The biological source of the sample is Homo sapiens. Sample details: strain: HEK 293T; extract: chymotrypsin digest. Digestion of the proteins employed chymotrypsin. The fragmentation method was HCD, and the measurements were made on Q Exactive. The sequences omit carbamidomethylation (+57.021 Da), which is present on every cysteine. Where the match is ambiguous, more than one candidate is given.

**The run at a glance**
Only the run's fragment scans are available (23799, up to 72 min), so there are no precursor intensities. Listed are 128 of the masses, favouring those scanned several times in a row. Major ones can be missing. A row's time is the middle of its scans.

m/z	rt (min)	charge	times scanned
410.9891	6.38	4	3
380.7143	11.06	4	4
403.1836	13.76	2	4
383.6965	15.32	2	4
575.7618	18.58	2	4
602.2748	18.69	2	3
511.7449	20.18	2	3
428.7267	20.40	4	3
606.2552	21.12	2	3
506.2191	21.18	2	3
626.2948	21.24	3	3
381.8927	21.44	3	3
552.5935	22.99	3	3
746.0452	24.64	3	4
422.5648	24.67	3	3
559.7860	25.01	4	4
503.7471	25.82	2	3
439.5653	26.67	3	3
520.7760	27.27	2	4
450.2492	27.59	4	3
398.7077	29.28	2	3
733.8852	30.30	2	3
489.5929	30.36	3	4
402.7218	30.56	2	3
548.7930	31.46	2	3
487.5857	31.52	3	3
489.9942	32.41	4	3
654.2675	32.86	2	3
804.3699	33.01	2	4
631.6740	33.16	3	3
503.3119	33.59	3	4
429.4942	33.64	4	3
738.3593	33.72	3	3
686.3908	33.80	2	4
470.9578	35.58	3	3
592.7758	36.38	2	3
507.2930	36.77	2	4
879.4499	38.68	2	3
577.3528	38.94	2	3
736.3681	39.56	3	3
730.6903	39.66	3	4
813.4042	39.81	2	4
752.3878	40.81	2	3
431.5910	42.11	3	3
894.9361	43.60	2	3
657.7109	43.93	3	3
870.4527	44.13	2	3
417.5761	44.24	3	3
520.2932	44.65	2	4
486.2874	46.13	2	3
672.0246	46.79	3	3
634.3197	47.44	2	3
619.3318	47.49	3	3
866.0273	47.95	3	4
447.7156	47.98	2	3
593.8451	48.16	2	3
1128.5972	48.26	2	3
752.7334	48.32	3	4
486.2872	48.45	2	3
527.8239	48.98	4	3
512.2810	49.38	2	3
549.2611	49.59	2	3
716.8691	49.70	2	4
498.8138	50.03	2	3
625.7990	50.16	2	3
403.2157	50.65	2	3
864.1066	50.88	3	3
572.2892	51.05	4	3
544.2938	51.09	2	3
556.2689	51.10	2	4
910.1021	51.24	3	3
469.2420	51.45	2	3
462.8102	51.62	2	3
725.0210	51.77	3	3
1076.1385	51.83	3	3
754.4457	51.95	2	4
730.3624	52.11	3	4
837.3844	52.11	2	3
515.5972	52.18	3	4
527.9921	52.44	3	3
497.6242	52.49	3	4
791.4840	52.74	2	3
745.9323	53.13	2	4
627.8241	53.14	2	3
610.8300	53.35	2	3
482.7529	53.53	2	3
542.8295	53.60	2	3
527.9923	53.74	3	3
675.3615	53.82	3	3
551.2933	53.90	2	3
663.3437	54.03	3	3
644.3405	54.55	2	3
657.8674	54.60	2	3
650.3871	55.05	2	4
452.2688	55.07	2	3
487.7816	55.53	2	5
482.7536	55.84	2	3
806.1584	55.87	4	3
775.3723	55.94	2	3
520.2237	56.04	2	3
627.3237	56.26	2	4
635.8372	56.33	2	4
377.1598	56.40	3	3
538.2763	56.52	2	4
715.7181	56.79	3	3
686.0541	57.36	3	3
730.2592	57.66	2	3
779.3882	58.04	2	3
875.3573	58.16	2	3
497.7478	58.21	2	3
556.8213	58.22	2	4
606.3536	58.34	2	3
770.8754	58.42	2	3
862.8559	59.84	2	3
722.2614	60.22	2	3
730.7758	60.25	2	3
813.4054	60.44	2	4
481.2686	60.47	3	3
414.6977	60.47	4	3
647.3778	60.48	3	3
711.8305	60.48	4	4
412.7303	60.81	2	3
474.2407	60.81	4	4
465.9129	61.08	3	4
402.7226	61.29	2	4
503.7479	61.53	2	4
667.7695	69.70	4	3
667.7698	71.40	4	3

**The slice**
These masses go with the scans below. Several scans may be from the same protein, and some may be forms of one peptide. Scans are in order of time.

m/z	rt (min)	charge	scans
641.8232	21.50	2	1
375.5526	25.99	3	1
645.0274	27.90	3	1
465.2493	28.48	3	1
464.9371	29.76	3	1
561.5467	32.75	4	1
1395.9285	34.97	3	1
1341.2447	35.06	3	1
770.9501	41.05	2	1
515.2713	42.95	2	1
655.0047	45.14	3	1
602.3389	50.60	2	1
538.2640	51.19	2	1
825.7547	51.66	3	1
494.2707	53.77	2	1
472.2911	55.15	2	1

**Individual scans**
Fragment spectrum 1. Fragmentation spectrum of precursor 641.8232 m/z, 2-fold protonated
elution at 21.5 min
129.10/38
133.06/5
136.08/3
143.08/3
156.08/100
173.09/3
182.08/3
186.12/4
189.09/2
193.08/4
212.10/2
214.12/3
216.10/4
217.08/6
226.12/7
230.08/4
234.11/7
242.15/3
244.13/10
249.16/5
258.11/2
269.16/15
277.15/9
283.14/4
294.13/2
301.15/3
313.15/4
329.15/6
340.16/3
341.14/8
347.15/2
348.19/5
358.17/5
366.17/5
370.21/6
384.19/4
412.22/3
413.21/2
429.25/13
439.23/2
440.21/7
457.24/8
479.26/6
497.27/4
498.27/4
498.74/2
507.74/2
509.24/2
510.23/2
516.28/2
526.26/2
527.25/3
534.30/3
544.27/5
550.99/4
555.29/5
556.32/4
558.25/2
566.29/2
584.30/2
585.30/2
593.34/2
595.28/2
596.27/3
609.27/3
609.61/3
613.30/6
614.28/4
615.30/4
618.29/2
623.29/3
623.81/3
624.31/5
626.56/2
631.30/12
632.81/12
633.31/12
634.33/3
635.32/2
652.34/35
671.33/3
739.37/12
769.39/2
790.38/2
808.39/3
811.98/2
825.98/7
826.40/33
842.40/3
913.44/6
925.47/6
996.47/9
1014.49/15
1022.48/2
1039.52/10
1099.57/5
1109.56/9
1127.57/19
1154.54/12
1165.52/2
Call: KDNVSSPGGATIH
How sure: secure
Could also be: none in contention
Source protein: Pyrroline-5-carboxylate reductase 1, mitochondrial (PYCR1, P32322)
Peak identities: y1 156.08, int AT 173.09, int NV-CO 186.12, int PGG 212.10, int NV 214.12, b2-H2O 226.12, int DN 230.08, b2 244.13, y2 269.16, int NVS 301.15, int DNV 329.15, b3-H2O 340.16, b3-NH3 341.14, b3 358.17, y3 370.21, b8-H2O^2 384.19, a4 429.25, b4-H2O 439.23, b4-NH3 440.21, b4 457.24, int PGGATI 497.27, y5 498.27, b11-H2O^2 498.74, b11^2 507.74, a5 516.28, b5-H2O 526.26, b5-NH3 527.25, b5 544.27, y6 555.29, b6-NH3 614.28, b6 631.30, prec-H2O^2 632.81, prec-NH3^2 633.31, y7-H2O 634.33, y7 652.34, y8 739.37, y9-H2O 808.39, y9 826.40, b9 842.40, b10 913.44, y10 925.47, b11-H2O 996.47, b11 1014.49, y11-NH3 1022.48, y11 1039.52, a12 1099.57, b12-H2O 1109.56, b12 1127.57, y12 1154.54

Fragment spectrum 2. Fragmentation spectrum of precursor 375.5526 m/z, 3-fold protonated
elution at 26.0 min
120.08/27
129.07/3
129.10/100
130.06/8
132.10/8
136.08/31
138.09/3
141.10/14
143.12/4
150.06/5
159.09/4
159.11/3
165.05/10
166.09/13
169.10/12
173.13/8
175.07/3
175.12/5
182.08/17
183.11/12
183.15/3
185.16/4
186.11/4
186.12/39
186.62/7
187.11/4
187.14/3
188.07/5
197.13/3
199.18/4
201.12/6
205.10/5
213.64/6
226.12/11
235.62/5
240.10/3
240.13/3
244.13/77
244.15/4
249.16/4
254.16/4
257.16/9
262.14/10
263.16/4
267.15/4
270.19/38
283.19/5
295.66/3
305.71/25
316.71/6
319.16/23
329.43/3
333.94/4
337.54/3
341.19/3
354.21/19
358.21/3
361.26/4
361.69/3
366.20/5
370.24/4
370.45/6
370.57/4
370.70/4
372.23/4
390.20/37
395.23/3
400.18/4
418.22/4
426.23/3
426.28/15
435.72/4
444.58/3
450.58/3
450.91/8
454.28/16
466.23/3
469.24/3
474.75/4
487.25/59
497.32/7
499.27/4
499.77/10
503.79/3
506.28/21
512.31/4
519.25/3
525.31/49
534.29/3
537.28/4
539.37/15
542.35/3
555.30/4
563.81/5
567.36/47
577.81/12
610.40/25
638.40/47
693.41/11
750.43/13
Call: LPRSLAPAGKD
How sure: secure
Could also be: none in contention
Source protein: Pyrroline-5-carboxylate reductase 1, mitochondrial (PYCR1, P32322)
Peak identities: b3-H2O^2 175.12, a2 183.15, int PAG 226.12, y5-NH3^2 235.62, int APA 240.13, y5^2 244.13, int AGK 257.16, y2 262.14, y3 319.16, int PRS 341.19, int PAGK 354.21, y8-H2O^2 370.70, y4 390.20, b8-NH3^2 395.23, a4 426.28, b4 454.28, y5-H2O 469.24, y5 487.25, y10^2 506.28, int PRSLA 525.31, a5 539.37, b5 567.36, a6 610.40, b6 638.40

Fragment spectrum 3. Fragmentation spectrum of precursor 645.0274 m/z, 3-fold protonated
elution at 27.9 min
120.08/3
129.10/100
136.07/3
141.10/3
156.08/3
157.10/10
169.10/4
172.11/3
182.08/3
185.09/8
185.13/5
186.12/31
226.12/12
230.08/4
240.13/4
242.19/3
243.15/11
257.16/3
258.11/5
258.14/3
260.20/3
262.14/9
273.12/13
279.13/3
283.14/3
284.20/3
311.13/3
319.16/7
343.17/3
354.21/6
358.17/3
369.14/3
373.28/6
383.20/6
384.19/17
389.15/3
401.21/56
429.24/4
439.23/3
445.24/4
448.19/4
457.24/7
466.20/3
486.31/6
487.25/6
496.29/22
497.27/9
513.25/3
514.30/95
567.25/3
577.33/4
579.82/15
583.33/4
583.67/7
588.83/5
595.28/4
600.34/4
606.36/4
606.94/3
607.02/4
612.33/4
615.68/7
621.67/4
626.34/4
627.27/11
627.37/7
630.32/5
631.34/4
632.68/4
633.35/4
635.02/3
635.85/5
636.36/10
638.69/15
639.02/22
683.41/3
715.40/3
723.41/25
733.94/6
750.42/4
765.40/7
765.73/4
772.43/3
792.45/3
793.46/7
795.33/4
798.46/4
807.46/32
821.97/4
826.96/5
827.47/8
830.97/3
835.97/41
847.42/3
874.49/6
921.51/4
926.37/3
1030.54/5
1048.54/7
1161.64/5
Call: SPSGHTKLLPRSLAPAGKD picked at isotope +1
How sure: secure
Could also be: none in contention
Source protein: Pyrroline-5-carboxylate reductase 1, mitochondrial (PYCR1, P32322)
Peak identities: a2 157.10, b2 185.09, int PAG 226.12, int APA 240.13, int AGK 257.16, y2 262.14, b4-H2O 311.13, y3 319.16, int PAGK 354.21, b5-H2O 448.19, b5 466.20, y5 487.25, y10-H2O^2 497.27, b6 567.25, y17^3 583.33, y17^3 13C 583.67, y18^3 615.68, prec-H2O^3 638.69, prec-NH3^3 639.02, y13^2 683.41, b14^2 723.41, y14^2 733.94, y15-H2O^2 793.46, b16-H2O^2 798.46, b16^2 807.46, y16-H2O^2 821.97, b17-H2O^2 826.96, b17-H2O^2 13C 827.47, y16^2 830.97, b17^2 835.97, y17^2 874.49, b9 921.51

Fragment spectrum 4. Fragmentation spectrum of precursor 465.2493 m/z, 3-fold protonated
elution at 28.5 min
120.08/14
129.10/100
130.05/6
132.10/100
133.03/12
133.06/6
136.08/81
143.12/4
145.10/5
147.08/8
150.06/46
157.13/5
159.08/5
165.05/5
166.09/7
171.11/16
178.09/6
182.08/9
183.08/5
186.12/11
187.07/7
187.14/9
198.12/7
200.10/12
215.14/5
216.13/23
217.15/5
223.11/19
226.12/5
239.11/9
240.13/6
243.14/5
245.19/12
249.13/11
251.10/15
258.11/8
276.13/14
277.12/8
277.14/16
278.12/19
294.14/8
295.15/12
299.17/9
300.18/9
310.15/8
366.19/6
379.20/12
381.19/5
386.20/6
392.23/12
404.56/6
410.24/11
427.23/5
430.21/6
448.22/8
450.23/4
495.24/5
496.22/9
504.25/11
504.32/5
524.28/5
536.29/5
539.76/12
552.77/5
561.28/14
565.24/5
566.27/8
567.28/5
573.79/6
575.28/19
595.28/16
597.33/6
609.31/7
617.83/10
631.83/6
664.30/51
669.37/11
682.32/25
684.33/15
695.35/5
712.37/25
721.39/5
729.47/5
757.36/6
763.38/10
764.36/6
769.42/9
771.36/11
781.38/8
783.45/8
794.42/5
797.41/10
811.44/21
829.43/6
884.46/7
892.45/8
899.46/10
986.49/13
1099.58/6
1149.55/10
Call: not identified

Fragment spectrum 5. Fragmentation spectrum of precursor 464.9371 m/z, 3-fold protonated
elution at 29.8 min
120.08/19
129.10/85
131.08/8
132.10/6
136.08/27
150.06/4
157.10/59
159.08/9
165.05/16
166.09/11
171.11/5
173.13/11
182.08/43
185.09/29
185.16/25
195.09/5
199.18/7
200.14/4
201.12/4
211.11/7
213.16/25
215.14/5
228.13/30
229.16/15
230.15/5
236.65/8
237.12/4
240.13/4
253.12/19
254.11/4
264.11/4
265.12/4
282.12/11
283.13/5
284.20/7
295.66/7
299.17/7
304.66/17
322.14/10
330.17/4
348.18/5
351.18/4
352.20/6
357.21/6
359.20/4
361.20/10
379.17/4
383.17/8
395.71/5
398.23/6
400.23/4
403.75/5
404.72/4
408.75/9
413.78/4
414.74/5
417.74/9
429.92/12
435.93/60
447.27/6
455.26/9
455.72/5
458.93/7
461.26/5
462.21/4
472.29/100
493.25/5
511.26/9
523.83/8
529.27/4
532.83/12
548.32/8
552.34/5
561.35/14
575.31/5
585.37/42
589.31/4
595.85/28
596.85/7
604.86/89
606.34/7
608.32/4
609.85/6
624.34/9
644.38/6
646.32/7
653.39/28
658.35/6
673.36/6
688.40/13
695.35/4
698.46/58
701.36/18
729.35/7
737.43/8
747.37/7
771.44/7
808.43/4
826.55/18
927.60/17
Call: SPSGHTKLLPRSL
How sure: secure
Could also be: none in contention
Source protein: Pyrroline-5-carboxylate reductase 1, mitochondrial (PYCR1, P32322)
Peak identities: y1 132.10, a2 157.10, b2 185.09, int GH 195.09, y2-H2O 201.12, y4-NH3^2 228.13, int TK 230.15, y4^2 236.65, b3-H2O 254.11, int SGH-H2O 264.11, int SGH 282.12, b7^2 348.18, int PSGH 379.17, int SGHT 383.17, b8-H2O^2 395.71, b8^2 404.72, y7^2 413.78, y12^3 435.93, y4-NH3 455.26, prec-H2O^3 458.93, b9^2 461.26, y4 472.29, y9-H2O^2 523.83, y9^2 532.83, y10-H2O^2 552.34, y10^2 561.35, y5 585.37, y11-H2O^2 595.85, y11^2 604.86, int PSGHTK 608.32, y12-H2O^2 644.38, y12^2 653.39, b7 695.35, y6 698.46, b8 808.43, y7 826.55, y8 927.60

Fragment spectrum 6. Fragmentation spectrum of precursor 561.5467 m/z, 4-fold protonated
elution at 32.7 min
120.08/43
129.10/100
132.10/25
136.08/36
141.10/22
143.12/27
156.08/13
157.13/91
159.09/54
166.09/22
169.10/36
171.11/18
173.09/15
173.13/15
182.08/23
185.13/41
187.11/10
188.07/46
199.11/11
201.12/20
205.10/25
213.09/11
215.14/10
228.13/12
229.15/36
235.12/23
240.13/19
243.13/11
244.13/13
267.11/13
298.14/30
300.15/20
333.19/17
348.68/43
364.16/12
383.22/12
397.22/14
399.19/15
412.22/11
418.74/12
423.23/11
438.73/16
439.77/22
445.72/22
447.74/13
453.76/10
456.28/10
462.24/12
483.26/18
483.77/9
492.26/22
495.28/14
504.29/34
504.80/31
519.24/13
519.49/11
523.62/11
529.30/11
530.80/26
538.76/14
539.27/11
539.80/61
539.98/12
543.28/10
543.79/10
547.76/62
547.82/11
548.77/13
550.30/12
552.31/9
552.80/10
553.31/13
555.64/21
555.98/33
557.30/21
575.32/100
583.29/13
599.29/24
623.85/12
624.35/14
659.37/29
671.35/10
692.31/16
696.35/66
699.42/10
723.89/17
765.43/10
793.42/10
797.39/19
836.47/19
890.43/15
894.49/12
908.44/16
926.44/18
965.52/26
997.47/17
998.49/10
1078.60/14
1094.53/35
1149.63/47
Call: ALEHVRSITAAPAETPHEKW
How sure: secure
Could also be: none in contention
Source protein: Serine/threonine-protein kinase SMG1 (SMG1, Q96Q15)
Peak identities: int AP-CO 141.10, a2 157.13, imm. W 159.09, int AP 169.10, int TP-CO 171.11, int TA 173.09, int SI-CO 173.13, b2 185.13, int TP 199.11, int SI 201.12, y1 205.10, int IT 215.14, int PH 235.12, int AAP 240.13, int LE 243.13, int TAA 244.13, int EH 267.11, int PAE 298.14, y4^2 300.15, y2 333.19, y5^2 348.68, int PHE 364.16, b7^2 397.22, int PAET 399.19, b8^2 453.76, y3 462.24, y17^4 483.26, int PHEK 492.26, b9-H2O^2 495.28, b9^2 504.29, b10-H2O^2 530.80, y9-H2O^2 538.76, b10^2 539.80, y19^4 543.79, b5 550.30, b11^2 575.32, y10^2 583.29, y4 599.29, b12^2 623.85, b12^2 13C 624.35, b13^2 659.37, y5 696.35, b14^2 723.89, y6 797.39, y7 926.44, y8 997.47, b10 1078.60, y9 1094.53, b11 1149.63

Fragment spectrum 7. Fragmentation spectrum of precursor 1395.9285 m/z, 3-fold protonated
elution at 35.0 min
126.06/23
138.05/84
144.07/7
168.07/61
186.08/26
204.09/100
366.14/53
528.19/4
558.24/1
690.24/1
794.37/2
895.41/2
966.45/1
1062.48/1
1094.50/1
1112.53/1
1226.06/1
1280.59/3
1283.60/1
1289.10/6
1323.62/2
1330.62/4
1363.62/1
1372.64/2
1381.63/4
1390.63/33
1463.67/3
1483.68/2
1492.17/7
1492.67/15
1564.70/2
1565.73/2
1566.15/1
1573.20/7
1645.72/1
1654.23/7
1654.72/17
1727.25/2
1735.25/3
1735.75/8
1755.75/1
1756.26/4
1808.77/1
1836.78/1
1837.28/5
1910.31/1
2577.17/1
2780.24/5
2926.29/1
Call: VDDVEVHTAQTQPREEQFN[Glycan:HexNAc4Hex4Fuc1]STF picked at isotope +2
How sure: probable
Could also be: none in contention
Peak identities: HexNAc fragment oxonium 138.05, HexNAc fragment oxonium 144.07, HexNAc-2H2O oxonium 168.07, HexNAc-H2O oxonium 186.08, HexNAc oxonium 204.09, HexHexNAc oxonium 366.14, Hex2HexNAc oxonium 528.19, b5 558.24, b7 794.37, b8 895.41, b9 966.45, b10 1094.50, b19^2 1112.53, Y0^2 1289.10, b12 1323.62, Y1^2 1390.63, Y1+Fuc^2 1463.67, y12 1483.68, Y2^2 1492.17, Y2^2 13C 1492.67, Y3^2 1573.20, Y4^2 1654.23, Y4^2 13C 1654.72, Y5^2 1735.25, Y5^2 13C 1735.75, Y0 2577.17, Y1 2780.24, Y1+Fuc 2926.29

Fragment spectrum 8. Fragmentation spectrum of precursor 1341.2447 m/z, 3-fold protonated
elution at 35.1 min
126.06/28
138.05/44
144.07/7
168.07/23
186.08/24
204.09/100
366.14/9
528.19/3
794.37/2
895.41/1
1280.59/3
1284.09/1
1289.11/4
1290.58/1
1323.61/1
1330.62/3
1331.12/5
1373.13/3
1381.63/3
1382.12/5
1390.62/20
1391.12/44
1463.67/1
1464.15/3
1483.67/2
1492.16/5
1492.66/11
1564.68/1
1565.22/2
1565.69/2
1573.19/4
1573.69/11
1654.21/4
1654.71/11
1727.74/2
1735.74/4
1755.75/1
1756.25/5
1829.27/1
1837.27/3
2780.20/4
Call: unidentified

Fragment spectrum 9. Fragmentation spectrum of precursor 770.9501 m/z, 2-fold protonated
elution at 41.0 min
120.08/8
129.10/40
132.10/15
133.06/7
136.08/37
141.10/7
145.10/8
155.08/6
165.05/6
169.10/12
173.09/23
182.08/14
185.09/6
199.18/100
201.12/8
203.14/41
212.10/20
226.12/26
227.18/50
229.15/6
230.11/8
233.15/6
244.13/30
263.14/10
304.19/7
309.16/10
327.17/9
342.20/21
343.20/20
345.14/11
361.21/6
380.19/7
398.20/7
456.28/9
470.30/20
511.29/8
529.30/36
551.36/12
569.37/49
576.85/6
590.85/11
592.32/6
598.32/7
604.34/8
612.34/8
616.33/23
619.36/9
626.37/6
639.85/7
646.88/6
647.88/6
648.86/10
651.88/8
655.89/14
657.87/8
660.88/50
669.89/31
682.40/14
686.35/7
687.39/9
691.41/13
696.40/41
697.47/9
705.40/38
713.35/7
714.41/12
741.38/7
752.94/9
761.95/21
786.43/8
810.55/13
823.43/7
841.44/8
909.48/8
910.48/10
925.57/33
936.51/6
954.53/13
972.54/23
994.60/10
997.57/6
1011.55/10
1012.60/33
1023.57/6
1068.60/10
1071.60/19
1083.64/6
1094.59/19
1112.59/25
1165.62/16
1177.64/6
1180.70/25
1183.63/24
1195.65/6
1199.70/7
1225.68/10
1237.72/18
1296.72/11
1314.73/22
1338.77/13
Call: ILDKVKLDSPAGTAL
How sure: secure
Could also be: none in contention
Source protein: Pyrroline-5-carboxylate reductase 1, mitochondrial (PYCR1, P32322)
Peak identities: y1 132.10, int PA-CO 141.10, int TA-CO 145.10, int TA-H2O 155.08, int PA 169.10, int TA 173.09, int SP 185.09, a2 199.18, y2 203.14, int AGT-H2O 212.10, int PAG 226.12, b2 227.18, int AGT 230.11, int DK 244.13, y3 304.19, int PAGT 327.17, b3 342.20, y4-H2O 343.20, y4 361.21, int PAGTA 398.20, int LDKV 456.28, b4 470.30, y6-H2O 511.29, y6 529.30, b5-H2O 551.36, b5 569.37, b11^2 590.85, y7-H2O 598.32, y7 616.33, b12^2 619.36, y13-H2O^2 648.86, y13^2 657.87, b13-H2O^2 660.88, b13^2 669.89, b14-H2O^2 696.40, b6 697.47, b14^2 705.40, y8-H2O 713.35, y14^2 714.41, prec-H2O^2 761.95, b7 810.55, b8 925.57, y10-H2O 954.53, y10 972.54, b9-H2O 994.60, b9 1012.60, y11 1071.60, b11 1180.70, y12 1199.70, b12 1237.72, y13-H2O 1296.72, y13 1314.73, b13 1338.77

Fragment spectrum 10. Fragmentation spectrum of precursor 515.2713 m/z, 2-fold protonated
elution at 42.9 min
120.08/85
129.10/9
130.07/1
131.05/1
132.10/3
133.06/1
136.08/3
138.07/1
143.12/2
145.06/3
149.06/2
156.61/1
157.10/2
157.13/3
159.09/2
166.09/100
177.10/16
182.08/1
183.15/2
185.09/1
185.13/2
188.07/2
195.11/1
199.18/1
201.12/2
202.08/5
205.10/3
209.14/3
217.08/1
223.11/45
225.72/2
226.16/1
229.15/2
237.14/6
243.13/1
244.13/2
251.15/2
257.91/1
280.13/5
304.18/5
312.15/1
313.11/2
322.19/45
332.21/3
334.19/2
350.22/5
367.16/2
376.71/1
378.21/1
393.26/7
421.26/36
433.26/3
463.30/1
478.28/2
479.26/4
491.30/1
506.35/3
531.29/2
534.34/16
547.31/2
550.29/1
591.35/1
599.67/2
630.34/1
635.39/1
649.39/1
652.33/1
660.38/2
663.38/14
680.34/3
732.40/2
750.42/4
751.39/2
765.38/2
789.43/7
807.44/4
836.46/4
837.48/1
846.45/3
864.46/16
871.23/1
Call: ALHVLESGGF
How sure: secure
Could also be: none in contention
Source protein: Pyrroline-5-carboxylate reductase 1, mitochondrial (PYCR1, P32322)
Peak identities: imm. F 120.08, int SG 145.06, a2 157.13, y1 166.09, b2 185.13, int SGG 202.08, y2-H2O 205.10, int HV-CO 209.14, y2 223.11, int HV 237.14, int LE 243.13, int LH 251.15, y3 280.13, b3-H2O 304.18, b3 322.19, int LHV 350.22, y4 367.16, a4 393.26, b4 421.26, int LHVL 463.30, int HVLE 479.26, a5 506.35, b5 534.34, a6 635.39, b6 663.38, b7-H2O 732.40, b7 750.42, b8-H2O 789.43, b8 807.44, a9 836.46, b9-H2O 846.45, b9 864.46

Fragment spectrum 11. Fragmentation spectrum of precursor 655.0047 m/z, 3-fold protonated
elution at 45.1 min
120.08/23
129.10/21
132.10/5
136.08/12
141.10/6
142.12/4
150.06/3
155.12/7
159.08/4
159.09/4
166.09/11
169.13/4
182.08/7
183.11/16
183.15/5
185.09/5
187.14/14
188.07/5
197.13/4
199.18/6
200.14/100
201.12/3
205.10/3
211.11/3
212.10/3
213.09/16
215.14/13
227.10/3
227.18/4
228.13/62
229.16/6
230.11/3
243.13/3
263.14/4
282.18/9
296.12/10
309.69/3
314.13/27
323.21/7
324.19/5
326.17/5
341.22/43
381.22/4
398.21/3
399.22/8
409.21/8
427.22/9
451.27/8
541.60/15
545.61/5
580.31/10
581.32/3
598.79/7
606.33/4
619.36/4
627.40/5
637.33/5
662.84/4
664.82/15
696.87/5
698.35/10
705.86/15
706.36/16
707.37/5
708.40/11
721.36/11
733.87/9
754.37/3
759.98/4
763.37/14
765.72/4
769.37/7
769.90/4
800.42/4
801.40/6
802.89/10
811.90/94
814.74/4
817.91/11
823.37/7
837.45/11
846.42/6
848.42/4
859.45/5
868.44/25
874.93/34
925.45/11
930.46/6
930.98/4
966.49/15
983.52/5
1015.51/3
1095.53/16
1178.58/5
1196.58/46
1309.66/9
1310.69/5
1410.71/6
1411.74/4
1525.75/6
Call: NLLPDTITEEEKERIY
How sure: secure
Could also be: none in contention
Source protein: Serine/threonine-protein kinase SMG1 (SMG1, Q96Q15)
Peak identities: imm. Y 136.08, y1 182.08, int PD-CO 185.09, int TI-CO 187.14, int TI-H2O 197.13, int LL-CO 199.18, a2 200.14, b2-NH3 211.11, int PD 213.09, int TI 215.14, int LL 227.18, b2 228.13, int PDT-H2O 296.12, int PDT 314.13, b3-H2O 323.21, b3-NH3 324.19, int LPD 326.17, b3 341.22, int LPDT 427.22, y3 451.27, y13^3 541.60, y4 580.31, y9^2 598.79, y11^2 705.86, y11^2 13C 706.36, y5 708.40, y12-H2O^2 754.37, y12^2 763.37, y13-H2O^2 802.89, y13^2 811.90, y6 837.45, y14^2 868.44, y7 966.49, y8 1095.53, y9-H2O 1178.58, y9 1196.58, y10 1309.66, y11 1410.71, y12 1525.75

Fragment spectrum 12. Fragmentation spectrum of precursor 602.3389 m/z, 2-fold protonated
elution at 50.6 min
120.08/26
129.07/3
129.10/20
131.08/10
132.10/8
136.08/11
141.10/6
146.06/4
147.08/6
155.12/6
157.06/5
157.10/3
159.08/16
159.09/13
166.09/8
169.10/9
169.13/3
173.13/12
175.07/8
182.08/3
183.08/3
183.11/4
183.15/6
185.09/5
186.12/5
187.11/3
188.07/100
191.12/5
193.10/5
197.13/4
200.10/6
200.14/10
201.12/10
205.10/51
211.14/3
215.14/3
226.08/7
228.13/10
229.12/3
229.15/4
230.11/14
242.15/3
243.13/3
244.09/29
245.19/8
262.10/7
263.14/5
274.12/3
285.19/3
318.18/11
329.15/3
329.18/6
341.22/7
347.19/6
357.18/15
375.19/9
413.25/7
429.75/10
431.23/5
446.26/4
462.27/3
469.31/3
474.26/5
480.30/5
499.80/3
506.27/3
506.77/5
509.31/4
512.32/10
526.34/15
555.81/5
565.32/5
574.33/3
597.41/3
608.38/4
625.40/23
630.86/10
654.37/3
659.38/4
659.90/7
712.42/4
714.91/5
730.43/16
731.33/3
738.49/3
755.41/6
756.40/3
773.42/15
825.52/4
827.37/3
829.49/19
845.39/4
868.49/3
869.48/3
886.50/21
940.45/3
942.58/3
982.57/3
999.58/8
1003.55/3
Call: SSSIVGKNLLW
How sure: secure
Could also be: none in contention
Source protein: Serine/threonine-protein kinase SMG1 (SMG1, Q96Q15)
Peak identities: a2 147.08, b2-H2O 157.06, imm. W 159.09, b2 175.07, y1 205.10, b3-H2O 244.09, b3 262.10, int VGK 285.19, y2 318.18, int NLL 341.22, a4 347.19, b4-H2O 357.18, b4 375.19, y3-H2O 413.25, a5 446.26, int KNLL 469.31, b5 474.26, b7 659.38, y6 730.43, b8-H2O 755.41, b8-NH3 756.40, b8 773.42, y7 829.49, b9-H2O 868.49, b9-NH3 869.48, b9 886.50, y8 942.58, b10-NH3 982.57, b10 999.58

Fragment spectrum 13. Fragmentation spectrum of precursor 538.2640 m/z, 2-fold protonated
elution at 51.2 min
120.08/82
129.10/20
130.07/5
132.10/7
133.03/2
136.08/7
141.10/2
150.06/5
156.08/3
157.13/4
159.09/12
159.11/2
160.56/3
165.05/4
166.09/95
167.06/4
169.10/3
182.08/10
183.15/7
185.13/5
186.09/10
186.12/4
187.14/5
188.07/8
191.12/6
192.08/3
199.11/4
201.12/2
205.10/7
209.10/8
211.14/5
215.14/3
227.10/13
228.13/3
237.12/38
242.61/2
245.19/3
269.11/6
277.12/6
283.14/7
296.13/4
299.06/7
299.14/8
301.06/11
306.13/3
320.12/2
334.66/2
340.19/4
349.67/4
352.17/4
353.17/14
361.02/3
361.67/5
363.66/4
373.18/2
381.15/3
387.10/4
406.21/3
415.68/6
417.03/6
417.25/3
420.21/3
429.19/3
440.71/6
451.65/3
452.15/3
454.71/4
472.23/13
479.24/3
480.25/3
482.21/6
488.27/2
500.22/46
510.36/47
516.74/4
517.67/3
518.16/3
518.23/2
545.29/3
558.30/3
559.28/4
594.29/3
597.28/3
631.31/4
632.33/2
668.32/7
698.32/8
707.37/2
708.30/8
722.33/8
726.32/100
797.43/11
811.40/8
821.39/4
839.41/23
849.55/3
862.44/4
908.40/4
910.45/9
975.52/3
Call: AHSGFPEIAF
How sure: secure
Could also be: none in contention
Source protein: DNA mismatch repair protein Msh6 (MSH6, P52701)
Peak identities: imm. F 120.08, int IA-CO 157.13, y1 166.09, int IA 185.13, int PE-CO 199.11, int GF 205.10, b2 209.10, int PE 227.10, y2 237.12, b3 296.13, b6^2 299.14, int PEI 340.19, b7^2 363.66, b8^2 420.21, a5 472.23, b5-H2O 482.21, b5 500.22, b6 597.28, a7 698.32, b7-H2O 708.30, b7 726.32, b8-H2O 821.39, b8 839.41, b9 910.45

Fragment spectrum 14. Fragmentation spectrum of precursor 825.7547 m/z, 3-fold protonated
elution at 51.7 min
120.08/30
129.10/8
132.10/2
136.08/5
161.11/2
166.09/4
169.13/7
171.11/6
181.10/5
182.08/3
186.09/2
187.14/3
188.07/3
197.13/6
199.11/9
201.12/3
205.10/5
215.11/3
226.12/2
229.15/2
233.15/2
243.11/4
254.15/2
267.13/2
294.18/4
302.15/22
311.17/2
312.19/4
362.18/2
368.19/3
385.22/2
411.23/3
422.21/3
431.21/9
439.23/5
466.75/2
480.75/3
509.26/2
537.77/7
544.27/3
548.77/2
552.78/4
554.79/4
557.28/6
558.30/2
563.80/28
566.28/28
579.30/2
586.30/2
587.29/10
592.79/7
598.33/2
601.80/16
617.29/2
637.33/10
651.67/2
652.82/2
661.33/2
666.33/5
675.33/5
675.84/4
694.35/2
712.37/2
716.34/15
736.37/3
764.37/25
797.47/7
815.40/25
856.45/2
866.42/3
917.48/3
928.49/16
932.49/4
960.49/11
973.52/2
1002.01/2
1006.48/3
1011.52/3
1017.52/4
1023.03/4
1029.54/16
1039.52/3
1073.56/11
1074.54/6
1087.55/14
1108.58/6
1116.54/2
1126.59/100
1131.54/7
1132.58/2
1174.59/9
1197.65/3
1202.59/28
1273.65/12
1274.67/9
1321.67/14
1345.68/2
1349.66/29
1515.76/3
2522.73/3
Call: SFGRGSTAPVGGGAFPTIVEREPW
How sure: secure
Could also be: none in contention
Source protein: Protein disulfide-isomerase A6 (PDIA6, Q15084)
Peak identities: imm. F 120.08, int PV-CO 169.13, int PT-CO 171.11, int PT-H2O 181.10, int GGA 186.09, int PV 197.13, int PT 199.11, y1 205.10, int GGGA 243.11, int PVG 254.15, int PTI-H2O 294.18, y2 302.15, int PVGG 311.17, int PTI 312.19, int PVGGG 368.19, int VER 385.22, b9-H2O^2 422.21, b9^2 431.21, int PVGGGA 439.23, b10^2 480.75, b11^2 509.26, b12^2 537.77, y9-H2O^2 554.79, b13-H2O^2 557.28, y9^2 563.80, b13^2 566.28, y4 587.29, b14-H2O^2 592.79, b14^2 601.80, y10^2 637.33, b15-H2O^2 666.33, b15^2 675.33, y5 716.34, a8 736.37, b8 764.37, y6 815.40, y16^2 856.45, y7 928.49, b10 960.49, y8-H2O 1011.52, b11 1017.52, b21^2 1023.03, y8 1029.54, b12 1074.54, b22^2 1087.55, y9-H2O 1108.58, y9 1126.59, b13 1131.54, a14 1174.59, b14 1202.59, y10 1273.65, a15 1321.67, b15 1349.66, y14 1515.76

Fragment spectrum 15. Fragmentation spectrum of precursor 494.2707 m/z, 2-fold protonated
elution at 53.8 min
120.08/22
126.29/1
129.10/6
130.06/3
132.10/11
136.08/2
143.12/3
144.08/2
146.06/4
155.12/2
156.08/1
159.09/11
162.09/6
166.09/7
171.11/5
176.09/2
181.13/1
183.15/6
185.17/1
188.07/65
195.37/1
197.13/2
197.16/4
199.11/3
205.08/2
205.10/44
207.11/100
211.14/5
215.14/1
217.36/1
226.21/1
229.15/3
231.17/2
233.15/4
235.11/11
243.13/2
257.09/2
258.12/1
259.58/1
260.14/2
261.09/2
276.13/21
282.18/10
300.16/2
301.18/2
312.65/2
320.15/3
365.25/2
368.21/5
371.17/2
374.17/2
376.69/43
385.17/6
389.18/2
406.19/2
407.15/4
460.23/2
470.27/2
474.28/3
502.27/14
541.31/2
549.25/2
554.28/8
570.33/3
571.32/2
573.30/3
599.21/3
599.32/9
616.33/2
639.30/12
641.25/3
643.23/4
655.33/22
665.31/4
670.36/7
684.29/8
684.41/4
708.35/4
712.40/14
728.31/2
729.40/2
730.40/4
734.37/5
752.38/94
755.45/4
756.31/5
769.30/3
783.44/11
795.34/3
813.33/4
Call: KMEIPIAW
How sure: secure
Could also be: none in contention
Source protein: Serine/threonine-protein kinase SMG1 (SMG1, Q96Q15)
Peak identities: imm. W 159.09, y1 205.10, y2-H2O 258.12, b2 260.14, y2 276.13, b5^2 300.16, b3-H2O 371.17, b3 389.18, a4 474.28, b4 502.27, a5 571.32, b5 599.32, a6 684.41, b6 712.40, a7 755.45, b7 783.44

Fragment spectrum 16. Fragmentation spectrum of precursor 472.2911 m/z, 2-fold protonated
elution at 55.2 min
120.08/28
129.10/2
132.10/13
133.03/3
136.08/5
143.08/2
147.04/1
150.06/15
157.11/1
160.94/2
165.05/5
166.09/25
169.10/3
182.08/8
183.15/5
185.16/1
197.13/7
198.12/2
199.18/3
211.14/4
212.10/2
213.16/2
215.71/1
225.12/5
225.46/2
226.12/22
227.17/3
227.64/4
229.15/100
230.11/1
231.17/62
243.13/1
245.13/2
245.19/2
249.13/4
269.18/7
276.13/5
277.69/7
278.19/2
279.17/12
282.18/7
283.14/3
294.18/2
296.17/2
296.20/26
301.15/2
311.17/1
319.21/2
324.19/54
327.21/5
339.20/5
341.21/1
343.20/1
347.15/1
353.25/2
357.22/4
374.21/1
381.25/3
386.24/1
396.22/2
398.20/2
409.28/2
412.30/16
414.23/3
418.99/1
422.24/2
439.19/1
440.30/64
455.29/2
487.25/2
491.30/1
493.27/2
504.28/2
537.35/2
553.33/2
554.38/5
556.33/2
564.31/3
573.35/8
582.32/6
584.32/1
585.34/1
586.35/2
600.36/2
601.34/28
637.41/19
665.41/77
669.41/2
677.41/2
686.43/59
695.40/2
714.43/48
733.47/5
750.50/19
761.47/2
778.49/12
Call: RGIIPQLF
How sure: probable
Could also be: none in contention
Source protein: Serine/threonine-protein kinase SMG1 (SMG1, Q96Q15)
Peak identities: imm. F 120.08, y1 166.09, b5^2 269.18, y2 279.17, b3 327.21, int IPQ 339.20, int GIIP 381.25, a4 412.30, b4 440.30, y4-NH3 487.25, y4 504.28, b5 537.35, a6 637.41, b6 665.41, a7 750.50, b7-NH3 761.47, b7 778.49

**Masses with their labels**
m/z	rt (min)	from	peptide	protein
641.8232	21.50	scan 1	KDNVSSPGGATIH	PYCR1
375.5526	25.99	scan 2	LPRSLAPAGKD	PYCR1
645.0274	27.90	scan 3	SPSGHTKLLPRSLAPAGKD picked at isotope +1	PYCR1
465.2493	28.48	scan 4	unlabelled	-
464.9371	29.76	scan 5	SPSGHTKLLPRSL	PYCR1
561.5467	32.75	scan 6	ALEHVRSITAAPAETPHEKW	SMG1
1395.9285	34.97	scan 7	VDDVEVHTAQTQPREEQFN[Glycan:HexNAc4Hex4Fuc1]STF picked at isotope +2	-
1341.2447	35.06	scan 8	unlabelled	-
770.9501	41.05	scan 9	ILDKVKLDSPAGTAL	PYCR1
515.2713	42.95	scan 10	ALHVLESGGF	PYCR1
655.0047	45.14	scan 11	NLLPDTITEEEKERIY	SMG1
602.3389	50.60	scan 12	SSSIVGKNLLW	SMG1
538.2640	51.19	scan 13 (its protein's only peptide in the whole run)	AHSGFPEIAF	MSH6 (rests on one peptide)
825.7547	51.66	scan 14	SFGRGSTAPVGGGAFPTIVEREPW	PDIA6
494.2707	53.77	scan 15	KMEIPIAW	SMG1
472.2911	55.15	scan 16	RGIIPQLF	SMG1

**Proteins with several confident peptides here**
- Scans 1, 2, 3, 5, 9 and 10: 6 peptides of Pyrroline-5-carboxylate reductase 1, mitochondrial (PYCR1, P32322). These scans cover residues 228-250 and 286-319 of its 319 residues.
- Scans 6, 11, 12, 15 and 16: 5 peptides of Serine/threonine-protein kinase SMG1 (SMG1, Q96Q15). These scans cover residues 1096-1106, 1655-1670, 1820-1827, 2020-2039 and 2984-2991 of its 3661 residues.